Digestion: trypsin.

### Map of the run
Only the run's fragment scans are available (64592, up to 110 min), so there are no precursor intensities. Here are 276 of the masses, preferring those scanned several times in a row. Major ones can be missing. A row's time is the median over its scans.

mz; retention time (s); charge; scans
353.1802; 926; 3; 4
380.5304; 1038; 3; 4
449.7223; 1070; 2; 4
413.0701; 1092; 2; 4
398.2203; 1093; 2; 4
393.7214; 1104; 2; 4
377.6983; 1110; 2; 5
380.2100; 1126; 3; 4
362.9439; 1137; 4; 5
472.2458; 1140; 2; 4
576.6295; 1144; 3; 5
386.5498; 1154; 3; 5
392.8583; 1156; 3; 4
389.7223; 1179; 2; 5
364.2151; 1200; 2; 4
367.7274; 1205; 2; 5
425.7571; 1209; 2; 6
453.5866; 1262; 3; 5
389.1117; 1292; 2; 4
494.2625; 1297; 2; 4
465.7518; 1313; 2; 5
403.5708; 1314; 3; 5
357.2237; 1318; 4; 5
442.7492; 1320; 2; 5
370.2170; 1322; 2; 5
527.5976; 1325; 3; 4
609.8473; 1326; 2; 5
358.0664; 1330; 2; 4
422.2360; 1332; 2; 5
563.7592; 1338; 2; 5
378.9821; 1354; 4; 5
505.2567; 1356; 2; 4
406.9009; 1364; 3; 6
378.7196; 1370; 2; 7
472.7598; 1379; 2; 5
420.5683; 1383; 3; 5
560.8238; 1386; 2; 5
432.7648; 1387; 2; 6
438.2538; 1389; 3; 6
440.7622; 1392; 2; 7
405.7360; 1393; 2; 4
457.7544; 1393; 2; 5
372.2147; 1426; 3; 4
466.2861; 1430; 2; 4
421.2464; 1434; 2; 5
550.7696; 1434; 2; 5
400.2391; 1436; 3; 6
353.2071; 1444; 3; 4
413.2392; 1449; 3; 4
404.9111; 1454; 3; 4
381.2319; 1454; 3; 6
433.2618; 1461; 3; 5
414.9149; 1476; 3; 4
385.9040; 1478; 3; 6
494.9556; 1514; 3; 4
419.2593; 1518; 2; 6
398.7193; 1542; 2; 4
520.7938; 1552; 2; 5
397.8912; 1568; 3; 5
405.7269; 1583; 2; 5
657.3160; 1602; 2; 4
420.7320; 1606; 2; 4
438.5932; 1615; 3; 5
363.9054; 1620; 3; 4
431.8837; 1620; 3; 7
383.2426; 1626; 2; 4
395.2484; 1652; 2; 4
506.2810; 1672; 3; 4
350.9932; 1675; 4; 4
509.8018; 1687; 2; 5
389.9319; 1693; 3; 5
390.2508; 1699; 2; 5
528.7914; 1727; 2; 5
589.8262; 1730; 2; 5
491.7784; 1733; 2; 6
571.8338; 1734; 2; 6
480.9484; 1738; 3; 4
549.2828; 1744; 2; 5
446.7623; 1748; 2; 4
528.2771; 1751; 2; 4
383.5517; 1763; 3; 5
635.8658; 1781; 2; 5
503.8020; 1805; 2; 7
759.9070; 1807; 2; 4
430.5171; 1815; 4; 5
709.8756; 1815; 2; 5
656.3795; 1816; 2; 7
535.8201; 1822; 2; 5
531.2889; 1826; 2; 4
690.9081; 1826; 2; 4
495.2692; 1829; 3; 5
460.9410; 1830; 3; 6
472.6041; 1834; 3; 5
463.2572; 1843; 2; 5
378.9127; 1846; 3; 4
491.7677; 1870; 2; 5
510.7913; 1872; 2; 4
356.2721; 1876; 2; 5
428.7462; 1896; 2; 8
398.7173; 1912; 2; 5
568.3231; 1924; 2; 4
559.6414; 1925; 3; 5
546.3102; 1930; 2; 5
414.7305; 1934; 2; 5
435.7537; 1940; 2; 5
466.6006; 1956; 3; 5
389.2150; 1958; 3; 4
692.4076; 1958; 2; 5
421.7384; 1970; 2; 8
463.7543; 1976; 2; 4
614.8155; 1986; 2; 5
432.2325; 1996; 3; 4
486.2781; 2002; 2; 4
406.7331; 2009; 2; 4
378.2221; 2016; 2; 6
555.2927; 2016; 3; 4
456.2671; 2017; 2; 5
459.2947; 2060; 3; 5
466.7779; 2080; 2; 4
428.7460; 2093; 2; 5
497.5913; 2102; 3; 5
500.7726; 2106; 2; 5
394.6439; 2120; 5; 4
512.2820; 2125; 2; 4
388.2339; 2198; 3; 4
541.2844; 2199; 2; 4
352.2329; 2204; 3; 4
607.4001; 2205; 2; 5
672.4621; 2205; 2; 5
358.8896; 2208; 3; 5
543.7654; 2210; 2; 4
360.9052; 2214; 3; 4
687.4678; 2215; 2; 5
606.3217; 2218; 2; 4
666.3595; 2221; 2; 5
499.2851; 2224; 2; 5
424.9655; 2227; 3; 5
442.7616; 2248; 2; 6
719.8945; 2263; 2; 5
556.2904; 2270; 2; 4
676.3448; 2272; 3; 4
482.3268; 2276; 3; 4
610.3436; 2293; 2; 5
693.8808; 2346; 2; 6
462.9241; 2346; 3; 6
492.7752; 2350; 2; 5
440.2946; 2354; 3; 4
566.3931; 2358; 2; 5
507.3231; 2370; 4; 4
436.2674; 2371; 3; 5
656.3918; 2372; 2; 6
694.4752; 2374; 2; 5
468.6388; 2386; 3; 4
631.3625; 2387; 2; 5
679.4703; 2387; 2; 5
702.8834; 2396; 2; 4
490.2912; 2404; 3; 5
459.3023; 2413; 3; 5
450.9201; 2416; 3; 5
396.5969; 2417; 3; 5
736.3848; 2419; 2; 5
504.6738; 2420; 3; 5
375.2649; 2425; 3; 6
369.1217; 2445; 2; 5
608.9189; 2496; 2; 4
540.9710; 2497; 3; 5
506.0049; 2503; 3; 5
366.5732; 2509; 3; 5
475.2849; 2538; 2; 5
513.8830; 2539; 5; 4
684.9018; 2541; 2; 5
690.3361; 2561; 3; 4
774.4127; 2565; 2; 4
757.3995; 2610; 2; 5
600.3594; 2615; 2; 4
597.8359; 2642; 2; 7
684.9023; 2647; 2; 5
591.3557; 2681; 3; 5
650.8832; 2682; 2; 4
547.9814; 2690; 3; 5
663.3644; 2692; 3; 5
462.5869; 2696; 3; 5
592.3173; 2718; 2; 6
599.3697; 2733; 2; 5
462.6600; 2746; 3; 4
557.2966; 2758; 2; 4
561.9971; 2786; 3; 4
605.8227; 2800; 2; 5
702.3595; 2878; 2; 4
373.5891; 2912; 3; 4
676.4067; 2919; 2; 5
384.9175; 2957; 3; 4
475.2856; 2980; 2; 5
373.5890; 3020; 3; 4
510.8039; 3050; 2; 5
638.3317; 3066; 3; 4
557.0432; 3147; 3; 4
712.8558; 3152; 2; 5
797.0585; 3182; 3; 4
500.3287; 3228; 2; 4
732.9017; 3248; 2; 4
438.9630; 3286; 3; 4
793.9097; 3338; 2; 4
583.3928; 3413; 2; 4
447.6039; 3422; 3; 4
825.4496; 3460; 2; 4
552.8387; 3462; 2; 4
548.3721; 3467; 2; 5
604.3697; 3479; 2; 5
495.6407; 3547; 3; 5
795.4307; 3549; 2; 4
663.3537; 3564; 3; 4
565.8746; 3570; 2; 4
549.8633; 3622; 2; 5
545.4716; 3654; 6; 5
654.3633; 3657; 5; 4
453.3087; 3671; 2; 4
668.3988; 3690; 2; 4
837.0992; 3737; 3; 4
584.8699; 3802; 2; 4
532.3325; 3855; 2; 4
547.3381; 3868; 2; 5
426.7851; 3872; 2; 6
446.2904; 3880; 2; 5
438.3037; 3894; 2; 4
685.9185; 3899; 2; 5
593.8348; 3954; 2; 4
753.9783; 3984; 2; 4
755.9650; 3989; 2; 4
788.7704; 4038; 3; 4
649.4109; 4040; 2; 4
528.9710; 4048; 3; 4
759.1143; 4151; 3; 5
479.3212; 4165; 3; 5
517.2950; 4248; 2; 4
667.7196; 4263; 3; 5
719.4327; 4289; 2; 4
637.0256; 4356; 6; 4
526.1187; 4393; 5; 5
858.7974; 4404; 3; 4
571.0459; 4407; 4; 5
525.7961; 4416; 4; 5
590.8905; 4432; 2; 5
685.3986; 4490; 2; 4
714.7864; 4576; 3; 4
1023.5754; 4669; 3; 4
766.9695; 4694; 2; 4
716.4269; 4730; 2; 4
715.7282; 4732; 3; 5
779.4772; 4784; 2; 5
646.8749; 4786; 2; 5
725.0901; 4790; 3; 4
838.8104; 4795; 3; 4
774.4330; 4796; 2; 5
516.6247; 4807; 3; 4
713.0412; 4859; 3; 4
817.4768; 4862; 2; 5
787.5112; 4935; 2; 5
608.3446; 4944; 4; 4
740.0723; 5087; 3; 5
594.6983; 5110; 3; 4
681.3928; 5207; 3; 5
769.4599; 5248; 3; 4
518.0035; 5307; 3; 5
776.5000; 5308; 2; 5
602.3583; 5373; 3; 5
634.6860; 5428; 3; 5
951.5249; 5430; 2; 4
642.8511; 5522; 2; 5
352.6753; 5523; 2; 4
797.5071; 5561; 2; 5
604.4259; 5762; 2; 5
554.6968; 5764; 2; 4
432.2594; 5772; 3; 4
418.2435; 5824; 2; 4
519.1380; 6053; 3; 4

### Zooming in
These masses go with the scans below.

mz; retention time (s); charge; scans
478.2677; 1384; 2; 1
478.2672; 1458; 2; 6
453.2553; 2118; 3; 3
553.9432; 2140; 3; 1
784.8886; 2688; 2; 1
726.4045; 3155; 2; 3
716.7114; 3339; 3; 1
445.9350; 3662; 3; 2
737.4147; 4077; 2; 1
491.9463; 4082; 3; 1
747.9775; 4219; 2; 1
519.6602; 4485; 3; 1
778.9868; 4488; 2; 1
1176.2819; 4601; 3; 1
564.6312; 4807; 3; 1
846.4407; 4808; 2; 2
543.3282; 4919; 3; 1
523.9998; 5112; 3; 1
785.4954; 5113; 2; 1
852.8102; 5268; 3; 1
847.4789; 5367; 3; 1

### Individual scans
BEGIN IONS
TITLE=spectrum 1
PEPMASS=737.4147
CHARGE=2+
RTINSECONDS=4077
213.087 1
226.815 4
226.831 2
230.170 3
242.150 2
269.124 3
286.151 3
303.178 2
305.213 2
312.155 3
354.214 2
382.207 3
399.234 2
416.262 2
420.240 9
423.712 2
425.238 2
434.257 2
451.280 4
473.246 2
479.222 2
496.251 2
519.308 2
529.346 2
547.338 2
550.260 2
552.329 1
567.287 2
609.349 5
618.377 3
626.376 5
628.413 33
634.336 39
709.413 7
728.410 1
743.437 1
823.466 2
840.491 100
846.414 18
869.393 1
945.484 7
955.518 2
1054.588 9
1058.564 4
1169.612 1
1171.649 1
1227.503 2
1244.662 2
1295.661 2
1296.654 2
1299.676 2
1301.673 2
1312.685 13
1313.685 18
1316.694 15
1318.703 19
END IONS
Matched peaks: internal-DP 213.087, internal-LQ 242.150, y2-NH3 286.151, y2 303.178, tag ion 305.213, internal-VDP 312.155, y3-NH3 399.234, y3 416.262, b1 420.240, internal-PDVL 425.238, b2 519.308, y4 529.346, y5 628.413, b3 634.336, precursor-H2O(2+) 728.410, y6 743.437, y7-NH3 823.466, y7 840.491, b5 846.414, b6 945.484, y8 955.518, y9 1054.588, b7 1058.564, b8 1171.649
Sequence: [TMTpro]-DVDPDVLLQR (0.99)

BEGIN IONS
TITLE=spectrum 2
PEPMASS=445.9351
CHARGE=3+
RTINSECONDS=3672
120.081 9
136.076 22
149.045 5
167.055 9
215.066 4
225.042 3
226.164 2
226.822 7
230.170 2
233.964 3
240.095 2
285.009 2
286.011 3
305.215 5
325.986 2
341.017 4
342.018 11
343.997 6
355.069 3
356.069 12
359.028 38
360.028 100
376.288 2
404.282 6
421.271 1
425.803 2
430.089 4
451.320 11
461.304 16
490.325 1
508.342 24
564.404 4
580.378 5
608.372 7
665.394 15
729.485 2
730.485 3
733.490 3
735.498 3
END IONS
Matched peaks: immonium F 120.081, immonium Y 136.076, y1(2+) 226.164, tag ion 305.215, a1 376.288, b1 404.282, y1 451.320, b2 461.304, y2 508.342, a3 580.378, b3 608.372, b4 665.394
Sequence: [TMTpro]-VGFGYGK[TMTpro] (0.99)

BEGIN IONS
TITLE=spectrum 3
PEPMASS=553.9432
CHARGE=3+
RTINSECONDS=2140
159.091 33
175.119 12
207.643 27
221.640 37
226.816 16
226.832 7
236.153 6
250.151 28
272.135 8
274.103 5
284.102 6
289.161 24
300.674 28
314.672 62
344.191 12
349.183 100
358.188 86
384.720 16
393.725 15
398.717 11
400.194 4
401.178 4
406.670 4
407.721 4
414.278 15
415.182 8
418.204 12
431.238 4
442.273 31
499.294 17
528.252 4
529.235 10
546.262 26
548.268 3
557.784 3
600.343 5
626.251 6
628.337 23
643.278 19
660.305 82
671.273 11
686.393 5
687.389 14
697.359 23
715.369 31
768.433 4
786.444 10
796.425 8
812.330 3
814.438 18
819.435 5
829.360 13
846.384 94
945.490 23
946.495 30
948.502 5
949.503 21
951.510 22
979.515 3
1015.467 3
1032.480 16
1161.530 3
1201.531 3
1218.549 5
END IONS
Matched peaks: immonium W 159.091, y1 175.119, b1(2+) 221.640, b2(2+) 250.151, y2-NH3 272.135, internal-GES 274.103, y2 289.161, b3(2+) 314.672, b4-H2O(2+) 349.183, b4(2+) 358.188, b5-H2O(2+) 398.717, y3-H2O 400.194, y3-NH3 401.178, b5(2+) 407.721, a1 414.278, y6-NH3(2+) 415.182, y3 418.204, b1 442.273, b2 499.294, y4-H2O 528.252, y4-NH3 529.235, y4 546.262, precursor-NH3(3+) 548.268, b7(2+) 557.784, a3 600.343, b3 628.337, y5-NH3 643.278, y5 660.305, b4-H2O 697.359, b4 715.369, a5 786.444, b5-H2O 796.425, b5 814.438, y6-NH3 829.360, y6 846.384, y8-NH3 1015.467, y8 1032.480, y9 1161.530, y10-NH3 1201.531, y10 1218.549
Sequence: [TMTpro]-HGESVWNQENR (0.99)

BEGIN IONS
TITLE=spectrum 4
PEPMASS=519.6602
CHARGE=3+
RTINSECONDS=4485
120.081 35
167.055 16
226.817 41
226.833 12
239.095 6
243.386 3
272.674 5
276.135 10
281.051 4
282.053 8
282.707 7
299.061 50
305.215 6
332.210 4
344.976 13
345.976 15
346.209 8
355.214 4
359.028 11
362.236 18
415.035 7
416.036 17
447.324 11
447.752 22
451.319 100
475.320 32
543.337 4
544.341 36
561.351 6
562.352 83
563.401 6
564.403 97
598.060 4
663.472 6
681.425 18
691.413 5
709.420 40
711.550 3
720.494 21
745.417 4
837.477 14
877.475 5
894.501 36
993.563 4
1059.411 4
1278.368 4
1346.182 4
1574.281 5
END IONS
Matched peaks: immonium F 120.081, internal-FQ 276.135, y2(2+) 282.707, tag ion 305.215, b1 362.236, a2 447.324, y1 451.319, b2 475.320, b3-H2O 544.341, b3 562.352, y2 564.403, y3 663.472, a4 681.425, b4-H2O 691.413, b4 709.420, y4 720.494, b5 837.477, b6-NH3 877.475, b6 894.501, b7 993.563
Sequence: [TMTpro]-GISFQGVIK[TMTpro] (0.99)

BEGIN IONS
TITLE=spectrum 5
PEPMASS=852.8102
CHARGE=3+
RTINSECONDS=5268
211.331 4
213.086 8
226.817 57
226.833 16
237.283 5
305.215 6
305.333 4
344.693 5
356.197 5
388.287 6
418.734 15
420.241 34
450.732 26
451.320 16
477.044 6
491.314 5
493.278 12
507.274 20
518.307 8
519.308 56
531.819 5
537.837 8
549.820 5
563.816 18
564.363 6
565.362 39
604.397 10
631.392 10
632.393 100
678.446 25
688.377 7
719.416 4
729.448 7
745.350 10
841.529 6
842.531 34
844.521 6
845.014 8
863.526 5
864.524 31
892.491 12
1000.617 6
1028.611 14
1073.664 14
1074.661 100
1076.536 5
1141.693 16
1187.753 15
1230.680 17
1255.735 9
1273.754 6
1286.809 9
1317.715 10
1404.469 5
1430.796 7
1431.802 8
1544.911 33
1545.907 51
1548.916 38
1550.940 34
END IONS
Matched peaks: tag ion 305.215, b3(2+) 344.693, b5(2+) 450.732, b6(2+) 507.274, b7(2+) 563.816, b3 688.377, y8 892.491, y11 1230.680, y12 1317.715, y13 1430.796, y13+i 1431.802
Sequence: [TMTpro]-M[Oxidation]VHPDIILSPQLFGSEILAR (0.90)
Looks chimeric with: [TMTpro]-DVLPLWLNK[TMTpro] [z=2] - y1 451.320, b2 519.308, y2 565.362, b3 632.393, y3 678.446, b4 729.448, b5 842.531, y4 864.524, b6 1028.611, y6 1074.661, b7 1141.693, y7 1187.753, b8 1255.735, y8 1286.809

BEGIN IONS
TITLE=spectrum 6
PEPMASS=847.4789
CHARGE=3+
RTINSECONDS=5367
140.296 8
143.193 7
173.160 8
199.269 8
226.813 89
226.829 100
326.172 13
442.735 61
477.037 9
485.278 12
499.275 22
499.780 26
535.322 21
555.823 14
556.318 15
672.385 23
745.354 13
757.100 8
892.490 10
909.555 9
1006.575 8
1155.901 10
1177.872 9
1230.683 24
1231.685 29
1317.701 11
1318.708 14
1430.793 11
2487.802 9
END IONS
Against scan 5, this peptide measures about 15.99 Da lighter. The peaks in common include scan 5's y8, y11, y12 and y13. Moved by the same mass, divided by the ion's charge: that scan's b3 to 672.385, b5(2+) to 442.735, b6(2+) to 499.275, b7(2+) to 555.823.
Matched peaks: internal-PDI 326.172, b5(2+) 442.735, b6(2+) 499.275, b6(2+)+i 499.780, b2 535.322, b7(2+) 555.823, b3 672.385, y8 892.490, y11 1230.683, y11+i 1231.685, y12 1317.701, y12+i 1318.708, y13 1430.793
Sequence: [TMTpro]-MVHPDIILSPQLFGSEILAR (0.90)

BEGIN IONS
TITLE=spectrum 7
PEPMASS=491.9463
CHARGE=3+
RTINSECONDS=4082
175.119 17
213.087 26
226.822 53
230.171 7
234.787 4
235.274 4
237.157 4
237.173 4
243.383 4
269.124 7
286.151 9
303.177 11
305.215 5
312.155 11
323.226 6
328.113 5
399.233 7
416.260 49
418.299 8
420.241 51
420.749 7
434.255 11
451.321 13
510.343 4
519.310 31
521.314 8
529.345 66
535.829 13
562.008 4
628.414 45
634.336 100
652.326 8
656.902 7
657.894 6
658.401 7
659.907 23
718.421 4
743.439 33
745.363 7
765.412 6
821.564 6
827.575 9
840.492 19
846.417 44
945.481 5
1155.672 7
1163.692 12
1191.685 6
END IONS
The same neutral mass as scan 1, in a different charge state and at about the same time. Shared peaks include scan 1's b5, b6, y2, y3, y4, y5, y6 and y7.
Matched peaks: y1 175.119, internal-DP 213.087, y2-NH3 286.151, y2 303.177, tag ion 305.215, internal-VDP 312.155, internal-DPD 328.113, y3-NH3 399.233, y3 416.260, b1 420.241, y7(2+) 420.749, b2 519.310, y4 529.345, y5 628.414, b3 634.336, y6 743.439, y7 840.492, b5 846.417, b6 945.481
Sequence: [TMTpro]-DVDPDVLLQR (0.99)

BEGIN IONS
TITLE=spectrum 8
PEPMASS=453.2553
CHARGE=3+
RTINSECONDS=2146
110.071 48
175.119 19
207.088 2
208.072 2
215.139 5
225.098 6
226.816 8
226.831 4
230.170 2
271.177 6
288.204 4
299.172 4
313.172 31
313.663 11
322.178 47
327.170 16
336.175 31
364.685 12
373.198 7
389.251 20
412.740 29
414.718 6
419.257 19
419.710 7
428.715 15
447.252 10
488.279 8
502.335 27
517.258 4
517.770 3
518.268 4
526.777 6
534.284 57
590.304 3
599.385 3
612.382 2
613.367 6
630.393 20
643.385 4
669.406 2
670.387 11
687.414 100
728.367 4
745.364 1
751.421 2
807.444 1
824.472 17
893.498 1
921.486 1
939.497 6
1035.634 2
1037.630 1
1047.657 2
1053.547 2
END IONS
Matched peaks: immonium H 110.071, y1 175.119, internal-IT 215.139, y2-NH3 271.177, y2 288.204, internal-GQI 299.172, b3-H2O(2+) 327.170, b3(2+) 336.175, b4(2+) 364.685, y3 389.251, y7(2+) 412.740, b1 419.257, b5-H2O(2+) 419.710, b5(2+) 428.715, precursor-H2O(3+) 447.252, y4 502.335, b2-NH3 517.258, b7-H2O(2+) 526.777, b2 534.284, y5-H2O 612.382, y5-NH3 613.367, y5 630.393, y6-H2O 669.406, y6-NH3 670.387, y6 687.414, b4 728.367, y7-NH3 807.444, y7 824.472, y8-H2O 921.486, y8 939.497
Sequence: [TMTpro]-NN[Deamidated]HGQITIR (0.98)

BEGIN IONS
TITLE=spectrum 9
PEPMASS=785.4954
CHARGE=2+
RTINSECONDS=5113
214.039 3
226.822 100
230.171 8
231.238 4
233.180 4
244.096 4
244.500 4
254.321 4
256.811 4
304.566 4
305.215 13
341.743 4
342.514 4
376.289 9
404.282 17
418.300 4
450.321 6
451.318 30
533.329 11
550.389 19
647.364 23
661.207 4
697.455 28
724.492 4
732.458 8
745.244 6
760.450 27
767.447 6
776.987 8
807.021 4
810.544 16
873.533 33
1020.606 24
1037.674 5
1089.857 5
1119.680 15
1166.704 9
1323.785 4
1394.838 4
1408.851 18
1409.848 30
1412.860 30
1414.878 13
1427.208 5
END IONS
Matched peaks: tag ion 305.215, a1 376.289, b1 404.282, y1 451.318, b2 533.329, y2 550.389, b3 647.364, y3 697.455, a4 732.458, b4 760.450, precursor-NH3(2+) 776.987, y4 810.544, b5 873.533, b6 1020.606, y6 1037.674, b7 1119.680, y7 1166.704
Sequence: [TMTpro]-VENLLFVK[TMTpro] (0.99)

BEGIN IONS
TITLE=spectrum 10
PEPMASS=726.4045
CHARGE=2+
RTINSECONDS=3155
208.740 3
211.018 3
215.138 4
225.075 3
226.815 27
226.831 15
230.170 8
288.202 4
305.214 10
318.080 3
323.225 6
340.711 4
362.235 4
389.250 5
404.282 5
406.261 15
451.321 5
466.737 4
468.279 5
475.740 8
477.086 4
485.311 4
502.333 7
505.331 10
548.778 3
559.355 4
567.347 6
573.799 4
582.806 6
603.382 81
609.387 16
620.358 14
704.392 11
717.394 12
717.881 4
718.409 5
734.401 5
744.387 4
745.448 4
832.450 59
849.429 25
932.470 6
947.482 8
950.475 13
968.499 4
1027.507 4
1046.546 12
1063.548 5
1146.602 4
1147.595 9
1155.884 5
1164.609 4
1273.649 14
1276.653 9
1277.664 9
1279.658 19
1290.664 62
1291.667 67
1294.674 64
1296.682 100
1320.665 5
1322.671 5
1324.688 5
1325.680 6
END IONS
Matched peaks: y2 288.202, tag ion 305.214, y3 389.250, b1 406.261, y4-NH3 485.311, y4 502.333, b2 505.331, y5 603.382, b3 620.358, precursor-H2O(2+) 717.394, y6 718.409, b4 734.401, y7 832.450, b5 849.429, b6-H2O 932.470, y8 947.482, b6 950.475, y9 1046.546, b7 1063.548, b8-H2O 1146.602, b8 1164.609
Sequence: [TMTpro]-TVN[Deamidated]NDTLTIR (0.99)

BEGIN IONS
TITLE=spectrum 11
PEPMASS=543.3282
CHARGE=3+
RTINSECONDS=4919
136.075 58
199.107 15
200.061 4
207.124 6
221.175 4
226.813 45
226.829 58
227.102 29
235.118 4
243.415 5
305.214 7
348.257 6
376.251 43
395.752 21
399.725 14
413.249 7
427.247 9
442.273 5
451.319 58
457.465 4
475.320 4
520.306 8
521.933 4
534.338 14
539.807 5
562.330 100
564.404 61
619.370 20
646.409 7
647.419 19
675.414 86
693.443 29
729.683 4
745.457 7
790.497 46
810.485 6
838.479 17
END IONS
Matched peaks: immonium Y 136.075, internal-PE-CO 199.107, internal-PE 227.102, tag ion 305.214, a1 348.257, b1 376.251, y4(2+) 395.752, y1 451.319, a2 534.338, b2 562.330, y2 564.404, a3 647.419, b3 675.414, y3 693.443, y4 790.497, a4 810.485, b4 838.479
Sequence: [TMTpro]-AWIYPELK[TMTpro] (0.99)

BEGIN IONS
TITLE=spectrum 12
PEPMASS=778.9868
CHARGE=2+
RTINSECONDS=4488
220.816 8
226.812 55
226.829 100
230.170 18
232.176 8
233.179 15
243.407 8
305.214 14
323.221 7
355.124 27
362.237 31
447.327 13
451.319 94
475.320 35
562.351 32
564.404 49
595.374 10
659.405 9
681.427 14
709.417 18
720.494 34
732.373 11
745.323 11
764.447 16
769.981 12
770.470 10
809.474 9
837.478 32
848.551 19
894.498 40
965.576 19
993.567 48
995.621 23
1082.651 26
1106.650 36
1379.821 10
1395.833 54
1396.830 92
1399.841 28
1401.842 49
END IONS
The same neutral mass as scan 4, in a different charge state and at about the same time. Shared peaks include that scan's b3, b4, b5, b6, b7, y1, y2 and y4.
Matched peaks: tag ion 305.214, b1 362.237, a2 447.327, y1 451.319, b2 475.320, b3 562.351, y2 564.404, a4 681.427, b4 709.417, y4 720.494, precursor-H2O(2+) 769.981, precursor-NH3(2+) 770.470, b5 837.478, y5 848.551, b6 894.498, a7 965.576, b7 993.567, y6 995.621, y7 1082.651, b8 1106.650
Sequence: [TMTpro]-GISFQGVIK[TMTpro] (0.99)

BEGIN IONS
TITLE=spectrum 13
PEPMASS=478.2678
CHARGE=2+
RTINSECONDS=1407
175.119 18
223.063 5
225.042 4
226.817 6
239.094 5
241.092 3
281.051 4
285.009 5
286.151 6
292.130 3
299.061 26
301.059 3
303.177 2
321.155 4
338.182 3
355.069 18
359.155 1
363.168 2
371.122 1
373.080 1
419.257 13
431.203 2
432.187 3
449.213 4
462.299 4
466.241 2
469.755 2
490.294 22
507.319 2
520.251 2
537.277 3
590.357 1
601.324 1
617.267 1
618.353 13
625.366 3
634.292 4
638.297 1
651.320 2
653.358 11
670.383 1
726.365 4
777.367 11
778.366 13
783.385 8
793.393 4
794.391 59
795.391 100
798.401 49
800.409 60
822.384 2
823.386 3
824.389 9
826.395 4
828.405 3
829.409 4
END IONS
Matched peaks: nothing assigned
Sequence: not identified

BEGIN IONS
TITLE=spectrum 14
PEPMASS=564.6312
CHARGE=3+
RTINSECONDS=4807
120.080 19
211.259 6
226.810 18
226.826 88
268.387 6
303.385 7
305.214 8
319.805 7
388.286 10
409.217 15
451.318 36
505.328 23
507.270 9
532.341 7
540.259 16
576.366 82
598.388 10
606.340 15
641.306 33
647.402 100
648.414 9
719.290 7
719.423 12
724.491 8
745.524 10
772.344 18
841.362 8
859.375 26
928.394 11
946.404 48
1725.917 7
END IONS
Matched peaks: immonium F 120.080, tag ion 305.214, y3 409.217, b2 505.328, y4 540.259, b3 576.366, y5 641.306, b4 647.402, y6 772.344, y7-H2O 841.362, y7 859.375, y8-H2O 928.394, y8 946.404
Sequence: [TMTpro]-SLAAVSSMTMFSR (0.99)

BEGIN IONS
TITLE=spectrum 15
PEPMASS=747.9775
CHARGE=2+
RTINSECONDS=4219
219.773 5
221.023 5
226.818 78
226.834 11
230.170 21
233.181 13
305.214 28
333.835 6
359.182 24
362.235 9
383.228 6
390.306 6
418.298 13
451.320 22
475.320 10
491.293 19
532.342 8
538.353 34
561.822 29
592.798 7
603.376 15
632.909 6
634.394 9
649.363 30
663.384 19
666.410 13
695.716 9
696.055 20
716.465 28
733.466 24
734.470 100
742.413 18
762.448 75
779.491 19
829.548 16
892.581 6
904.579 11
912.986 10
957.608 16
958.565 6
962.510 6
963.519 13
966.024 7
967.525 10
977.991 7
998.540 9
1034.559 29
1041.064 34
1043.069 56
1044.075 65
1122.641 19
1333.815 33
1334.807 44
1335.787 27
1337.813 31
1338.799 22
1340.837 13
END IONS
Matched peaks: tag ion 305.214, b1 362.235, y1 451.320, b2 475.320, y2 538.353, b3 603.376, y3 666.410, b4 716.465, y4 779.491, b5 829.548, y5 892.581, b6 957.608
Sequence: [TMTpro]-GLQLLQSK[TMTpro] (0.95)
Looks chimeric with: [TMTpro]-WTGIPVSK[TMTpro] [z=2] - b3 649.363, y4 734.470, b4 762.448, y6 904.579, b6 958.565

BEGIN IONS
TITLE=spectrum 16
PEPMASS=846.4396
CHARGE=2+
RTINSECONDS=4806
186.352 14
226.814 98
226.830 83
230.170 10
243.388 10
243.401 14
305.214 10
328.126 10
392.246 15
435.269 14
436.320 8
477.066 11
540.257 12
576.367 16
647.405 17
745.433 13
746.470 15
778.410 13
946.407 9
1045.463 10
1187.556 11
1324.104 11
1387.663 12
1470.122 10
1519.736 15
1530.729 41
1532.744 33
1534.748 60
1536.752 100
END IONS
The same neutral mass as scan 14, at another charge and at about the same time. Shared peaks include scan 14's b3, b4, y4 and y8.
Matched peaks: tag ion 305.214, b1 392.246, y4 540.257, b3 576.367, b4 647.405, b5 746.470, y8 946.407, y9 1045.463, y11 1187.556
Sequence: [TMTpro]-SLAAVSSMTMFSR (0.99)

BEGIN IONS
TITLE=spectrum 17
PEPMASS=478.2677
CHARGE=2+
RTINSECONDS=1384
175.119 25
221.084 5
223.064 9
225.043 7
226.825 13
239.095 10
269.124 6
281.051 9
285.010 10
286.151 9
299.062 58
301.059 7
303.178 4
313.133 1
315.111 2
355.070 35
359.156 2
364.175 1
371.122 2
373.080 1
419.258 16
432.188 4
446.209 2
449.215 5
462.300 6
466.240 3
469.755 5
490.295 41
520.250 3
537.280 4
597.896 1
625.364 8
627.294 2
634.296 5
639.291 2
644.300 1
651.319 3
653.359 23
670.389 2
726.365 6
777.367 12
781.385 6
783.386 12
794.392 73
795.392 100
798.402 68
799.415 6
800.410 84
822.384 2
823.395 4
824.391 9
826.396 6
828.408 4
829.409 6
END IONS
Matched peaks: nothing assigned
Sequence: not identified

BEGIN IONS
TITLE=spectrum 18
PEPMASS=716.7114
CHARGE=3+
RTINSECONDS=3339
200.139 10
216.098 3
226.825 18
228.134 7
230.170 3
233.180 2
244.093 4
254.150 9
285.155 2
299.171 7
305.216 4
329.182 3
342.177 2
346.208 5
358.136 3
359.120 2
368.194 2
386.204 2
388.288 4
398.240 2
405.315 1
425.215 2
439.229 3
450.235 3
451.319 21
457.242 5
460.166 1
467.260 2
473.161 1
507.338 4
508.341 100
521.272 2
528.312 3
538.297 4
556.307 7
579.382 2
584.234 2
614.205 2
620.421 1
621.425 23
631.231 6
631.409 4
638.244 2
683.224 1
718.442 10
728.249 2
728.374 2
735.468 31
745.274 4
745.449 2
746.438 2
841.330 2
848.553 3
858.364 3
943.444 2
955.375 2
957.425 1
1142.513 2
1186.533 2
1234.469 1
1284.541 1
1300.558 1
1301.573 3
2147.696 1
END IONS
Matched peaks: internal-QV-CO 200.139, internal-NT 216.098, internal-QV 228.134, internal-NE 244.093, b3-H2O 254.150, internal-GQV 285.155, internal-IGQ 299.171, tag ion 305.216, b4 329.182, internal-NIN 342.177, internal-NEN 358.136, internal-DNE 359.120, internal-SIGQ 386.204, internal-IGQV 398.240, b5-H2O 439.229, y1 451.319, b5 457.242, internal-TDNE 460.166, internal-DNEN 473.161, y2 508.341, a6 528.312, b6-H2O 538.297, b6 556.307, y3 621.425, y4-NH3 718.442, y4 735.468, y5 848.553, b10 943.444, b12 1186.533
Sequence: ASIGQVGNTDNENINLGK[TMTpro] (0.99)

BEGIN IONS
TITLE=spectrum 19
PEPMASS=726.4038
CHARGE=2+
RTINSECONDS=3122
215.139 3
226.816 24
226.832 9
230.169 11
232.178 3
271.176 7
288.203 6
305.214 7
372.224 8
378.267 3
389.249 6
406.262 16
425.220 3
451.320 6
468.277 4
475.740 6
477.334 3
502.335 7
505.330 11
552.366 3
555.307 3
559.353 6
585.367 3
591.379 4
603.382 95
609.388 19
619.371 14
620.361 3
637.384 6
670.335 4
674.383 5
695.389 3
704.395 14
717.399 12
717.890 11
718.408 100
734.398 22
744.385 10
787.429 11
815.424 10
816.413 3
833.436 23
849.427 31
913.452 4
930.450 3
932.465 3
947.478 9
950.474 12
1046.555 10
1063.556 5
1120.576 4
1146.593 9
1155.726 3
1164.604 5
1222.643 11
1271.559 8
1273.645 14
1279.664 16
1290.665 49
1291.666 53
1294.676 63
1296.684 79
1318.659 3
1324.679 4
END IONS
Same precursor as scan 10. A modification may sit on another residue here, which would move the fragments between the two sites. Recurring here: scan 10's b8, y2, y3, y4, y5, y6, y8 and y9.
Matched peaks: internal-TL 215.139, y2-NH3 271.176, y2 288.203, tag ion 305.214, y3-NH3 372.224, a1 378.267, y3 389.249, b1 406.262, a2 477.334, y4 502.335, b2 505.330, y5-H2O 585.367, a3 591.379, y5 603.382, b3 619.371, precursor-H2O(2+) 717.399, precursor-NH3(2+) 717.890, y6 718.408, b4 734.398, y7-H2O 815.424, y7-NH3 816.413, y7 833.436, b5 849.427, y8-NH3 930.450, b6-H2O 932.465, y8 947.478, b6 950.474, y9 1046.555, b7 1063.556, b8-H2O 1146.593, b8 1164.604
Sequence: [TMTpro]-TVNN[Deamidated]DTLTIR (0.99)

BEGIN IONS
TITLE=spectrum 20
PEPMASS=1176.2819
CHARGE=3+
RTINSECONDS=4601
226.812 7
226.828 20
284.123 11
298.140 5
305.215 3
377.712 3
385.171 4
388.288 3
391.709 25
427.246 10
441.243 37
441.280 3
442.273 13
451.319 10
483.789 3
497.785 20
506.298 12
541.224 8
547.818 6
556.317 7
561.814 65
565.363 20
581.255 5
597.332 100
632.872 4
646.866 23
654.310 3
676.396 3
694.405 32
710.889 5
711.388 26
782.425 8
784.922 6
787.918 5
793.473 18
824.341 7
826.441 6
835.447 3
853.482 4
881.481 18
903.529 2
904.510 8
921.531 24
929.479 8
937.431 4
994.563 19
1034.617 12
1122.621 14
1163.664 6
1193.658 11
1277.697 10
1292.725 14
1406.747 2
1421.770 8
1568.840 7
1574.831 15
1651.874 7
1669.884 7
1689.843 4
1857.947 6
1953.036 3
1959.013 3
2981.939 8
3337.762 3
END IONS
Matched peaks: internal-GPE 284.123, internal-PAE 298.140, tag ion 305.215, internal-TPAD 385.171, b5(2+) 391.709, b6(2+) 441.243, b1 442.273, y1 451.319, b7(2+) 497.785, internal-PAENE 541.224, b3 556.317, b8(2+) 561.814, y2 565.363, internal-PADPAE 581.255, b9(2+) 597.332, b10(2+) 646.866, internal-PAENEI 654.310, y3-H2O 676.396, y3 694.405, b11(2+) 711.388, b12(2+) 784.922, y11(2+) 787.918, y4 793.473, b13-H2O(2+) 826.441, b13(2+) 835.447, a6 853.482, b6 881.481, y5-H2O 903.529, y5-NH3 904.510, y5 921.531, y14(2+) 929.479, b7 994.563, y6 1034.617, b8 1122.621, y7 1163.664, b9 1193.658, y8 1277.697, b10 1292.725, y9 1406.747, b11 1421.770, b12 1568.840, y11 1574.831, b13-H2O 1651.874, b13 1669.884, y14 1857.947, y15 1959.013
Sequence: [TMTpro]-HGGPEVLQAVEFTPADPAENEIQVENK[TMTpro] (0.99)

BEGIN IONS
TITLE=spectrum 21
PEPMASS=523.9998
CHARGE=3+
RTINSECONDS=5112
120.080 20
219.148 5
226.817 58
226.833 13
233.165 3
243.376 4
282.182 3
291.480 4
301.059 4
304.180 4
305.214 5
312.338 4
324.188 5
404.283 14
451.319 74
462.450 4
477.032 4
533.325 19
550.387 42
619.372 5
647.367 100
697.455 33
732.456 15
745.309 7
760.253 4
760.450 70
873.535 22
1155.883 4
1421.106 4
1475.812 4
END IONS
The same neutral mass as scan 9, at another charge and at about the same time. The peaks in common include scan 9's b1, b2, b3, b4, b5, y1, y2 and y3.
Matched peaks: immonium F 120.080, tag ion 305.214, b1 404.283, y1 451.319, b2 533.325, y2 550.387, a3 619.372, b3 647.367, y3 697.455, a4 732.456, b4 760.450, b5 873.535
Sequence: [TMTpro]-VENLLFVK[TMTpro] (0.99)

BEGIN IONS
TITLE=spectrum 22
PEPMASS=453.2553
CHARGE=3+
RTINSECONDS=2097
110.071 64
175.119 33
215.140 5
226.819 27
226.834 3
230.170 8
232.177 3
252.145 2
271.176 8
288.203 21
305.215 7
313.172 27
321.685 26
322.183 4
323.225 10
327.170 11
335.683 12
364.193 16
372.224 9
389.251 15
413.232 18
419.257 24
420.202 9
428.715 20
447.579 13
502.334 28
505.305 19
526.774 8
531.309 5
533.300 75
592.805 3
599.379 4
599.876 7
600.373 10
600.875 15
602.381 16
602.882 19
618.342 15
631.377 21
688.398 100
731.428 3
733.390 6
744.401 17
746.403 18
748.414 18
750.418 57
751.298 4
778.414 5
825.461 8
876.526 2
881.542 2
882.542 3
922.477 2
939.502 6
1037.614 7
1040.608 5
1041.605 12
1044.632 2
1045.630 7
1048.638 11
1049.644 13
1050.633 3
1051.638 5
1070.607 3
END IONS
The same precursor as scan 8. A modification may sit on another residue here, which would move the fragments between the two sites. Shared peaks include scan 8's b1, b5(2+), y1, y2, y3, y4 and y8.
Matched peaks: immonium H 110.071, y1 175.119, internal-IT 215.140, y2-NH3 271.176, y2 288.203, tag ion 305.215, b3-NH3(2+) 327.170, b3(2+) 335.683, b4(2+) 364.193, y3-NH3 372.224, y3 389.251, y7(2+) 413.232, b1 419.257, b5-NH3(2+) 420.202, b5(2+) 428.715, precursor-NH3(3+) 447.579, y4 502.334, a2 505.305, b7-H2O(2+) 526.774, b2 533.300, y5 631.377, y6 688.398, y7 825.461, y8-NH3 922.477, y8 939.502
Sequence: [TMTpro]-NNHGQ[Deamidated]ITIR (0.99)

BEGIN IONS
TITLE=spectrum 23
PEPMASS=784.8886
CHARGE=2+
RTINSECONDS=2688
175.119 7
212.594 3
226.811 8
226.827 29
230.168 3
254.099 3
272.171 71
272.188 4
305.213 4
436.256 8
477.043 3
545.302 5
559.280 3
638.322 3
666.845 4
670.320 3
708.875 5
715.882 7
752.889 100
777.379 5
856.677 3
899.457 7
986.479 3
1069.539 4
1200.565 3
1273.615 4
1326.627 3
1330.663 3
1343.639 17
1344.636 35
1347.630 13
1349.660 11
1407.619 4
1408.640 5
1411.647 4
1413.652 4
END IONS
Matched peaks: y1 175.119, tag ion 305.213, b1 436.256, y4 545.302, b3 670.320, precursor-CH4SO(2+) 752.889, y7 899.457, y8 986.479, b9-CH4SO 1330.663
Sequence: [TMTpro]-MM[Oxidation]SPQEQLER (0.80); else [TMTpro]-M[Oxidation]MSPQEQLER (0.10)
The fragments leave the site open.

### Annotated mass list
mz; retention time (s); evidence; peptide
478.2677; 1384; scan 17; unknown
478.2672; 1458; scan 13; unknown
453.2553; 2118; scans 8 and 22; [TMTpro]-NNHGQ[Deamidated]ITIR
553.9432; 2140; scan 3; [TMTpro]-HGESVWNQENR
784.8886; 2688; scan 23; [TMTpro]-MM[Oxidation]SPQEQLER (site uncertain)
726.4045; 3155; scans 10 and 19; [TMTpro]-TVN[Deamidated]NDTLTIR
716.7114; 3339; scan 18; ASIGQVGNTDNENINLGK[TMTpro]
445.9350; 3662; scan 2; [TMTpro]-VGFGYGK[TMTpro]
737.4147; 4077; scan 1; [TMTpro]-DVDPDVLLQR
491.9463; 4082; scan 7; [TMTpro]-DVDPDVLLQR
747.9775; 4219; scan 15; [TMTpro]-GLQLLQSK[TMTpro]
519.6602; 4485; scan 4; [TMTpro]-GISFQGVIK[TMTpro]
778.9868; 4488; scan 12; [TMTpro]-GISFQGVIK[TMTpro]
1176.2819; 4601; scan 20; [TMTpro]-HGGPEVLQAVEFTPADPAENEIQVENK[TMTpro]
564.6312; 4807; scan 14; [TMTpro]-SLAAVSSMTMFSR
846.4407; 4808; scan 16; [TMTpro]-SLAAVSSMTMFSR
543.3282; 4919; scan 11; [TMTpro]-AWIYPELK[TMTpro]
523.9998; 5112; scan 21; [TMTpro]-VENLLFVK[TMTpro]
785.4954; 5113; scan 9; [TMTpro]-VENLLFVK[TMTpro]
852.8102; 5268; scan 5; [TMTpro]-M[Oxidation]VHPDIILSPQLFGSEILAR
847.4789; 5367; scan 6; [TMTpro]-MVHPDIILSPQLFGSEILAR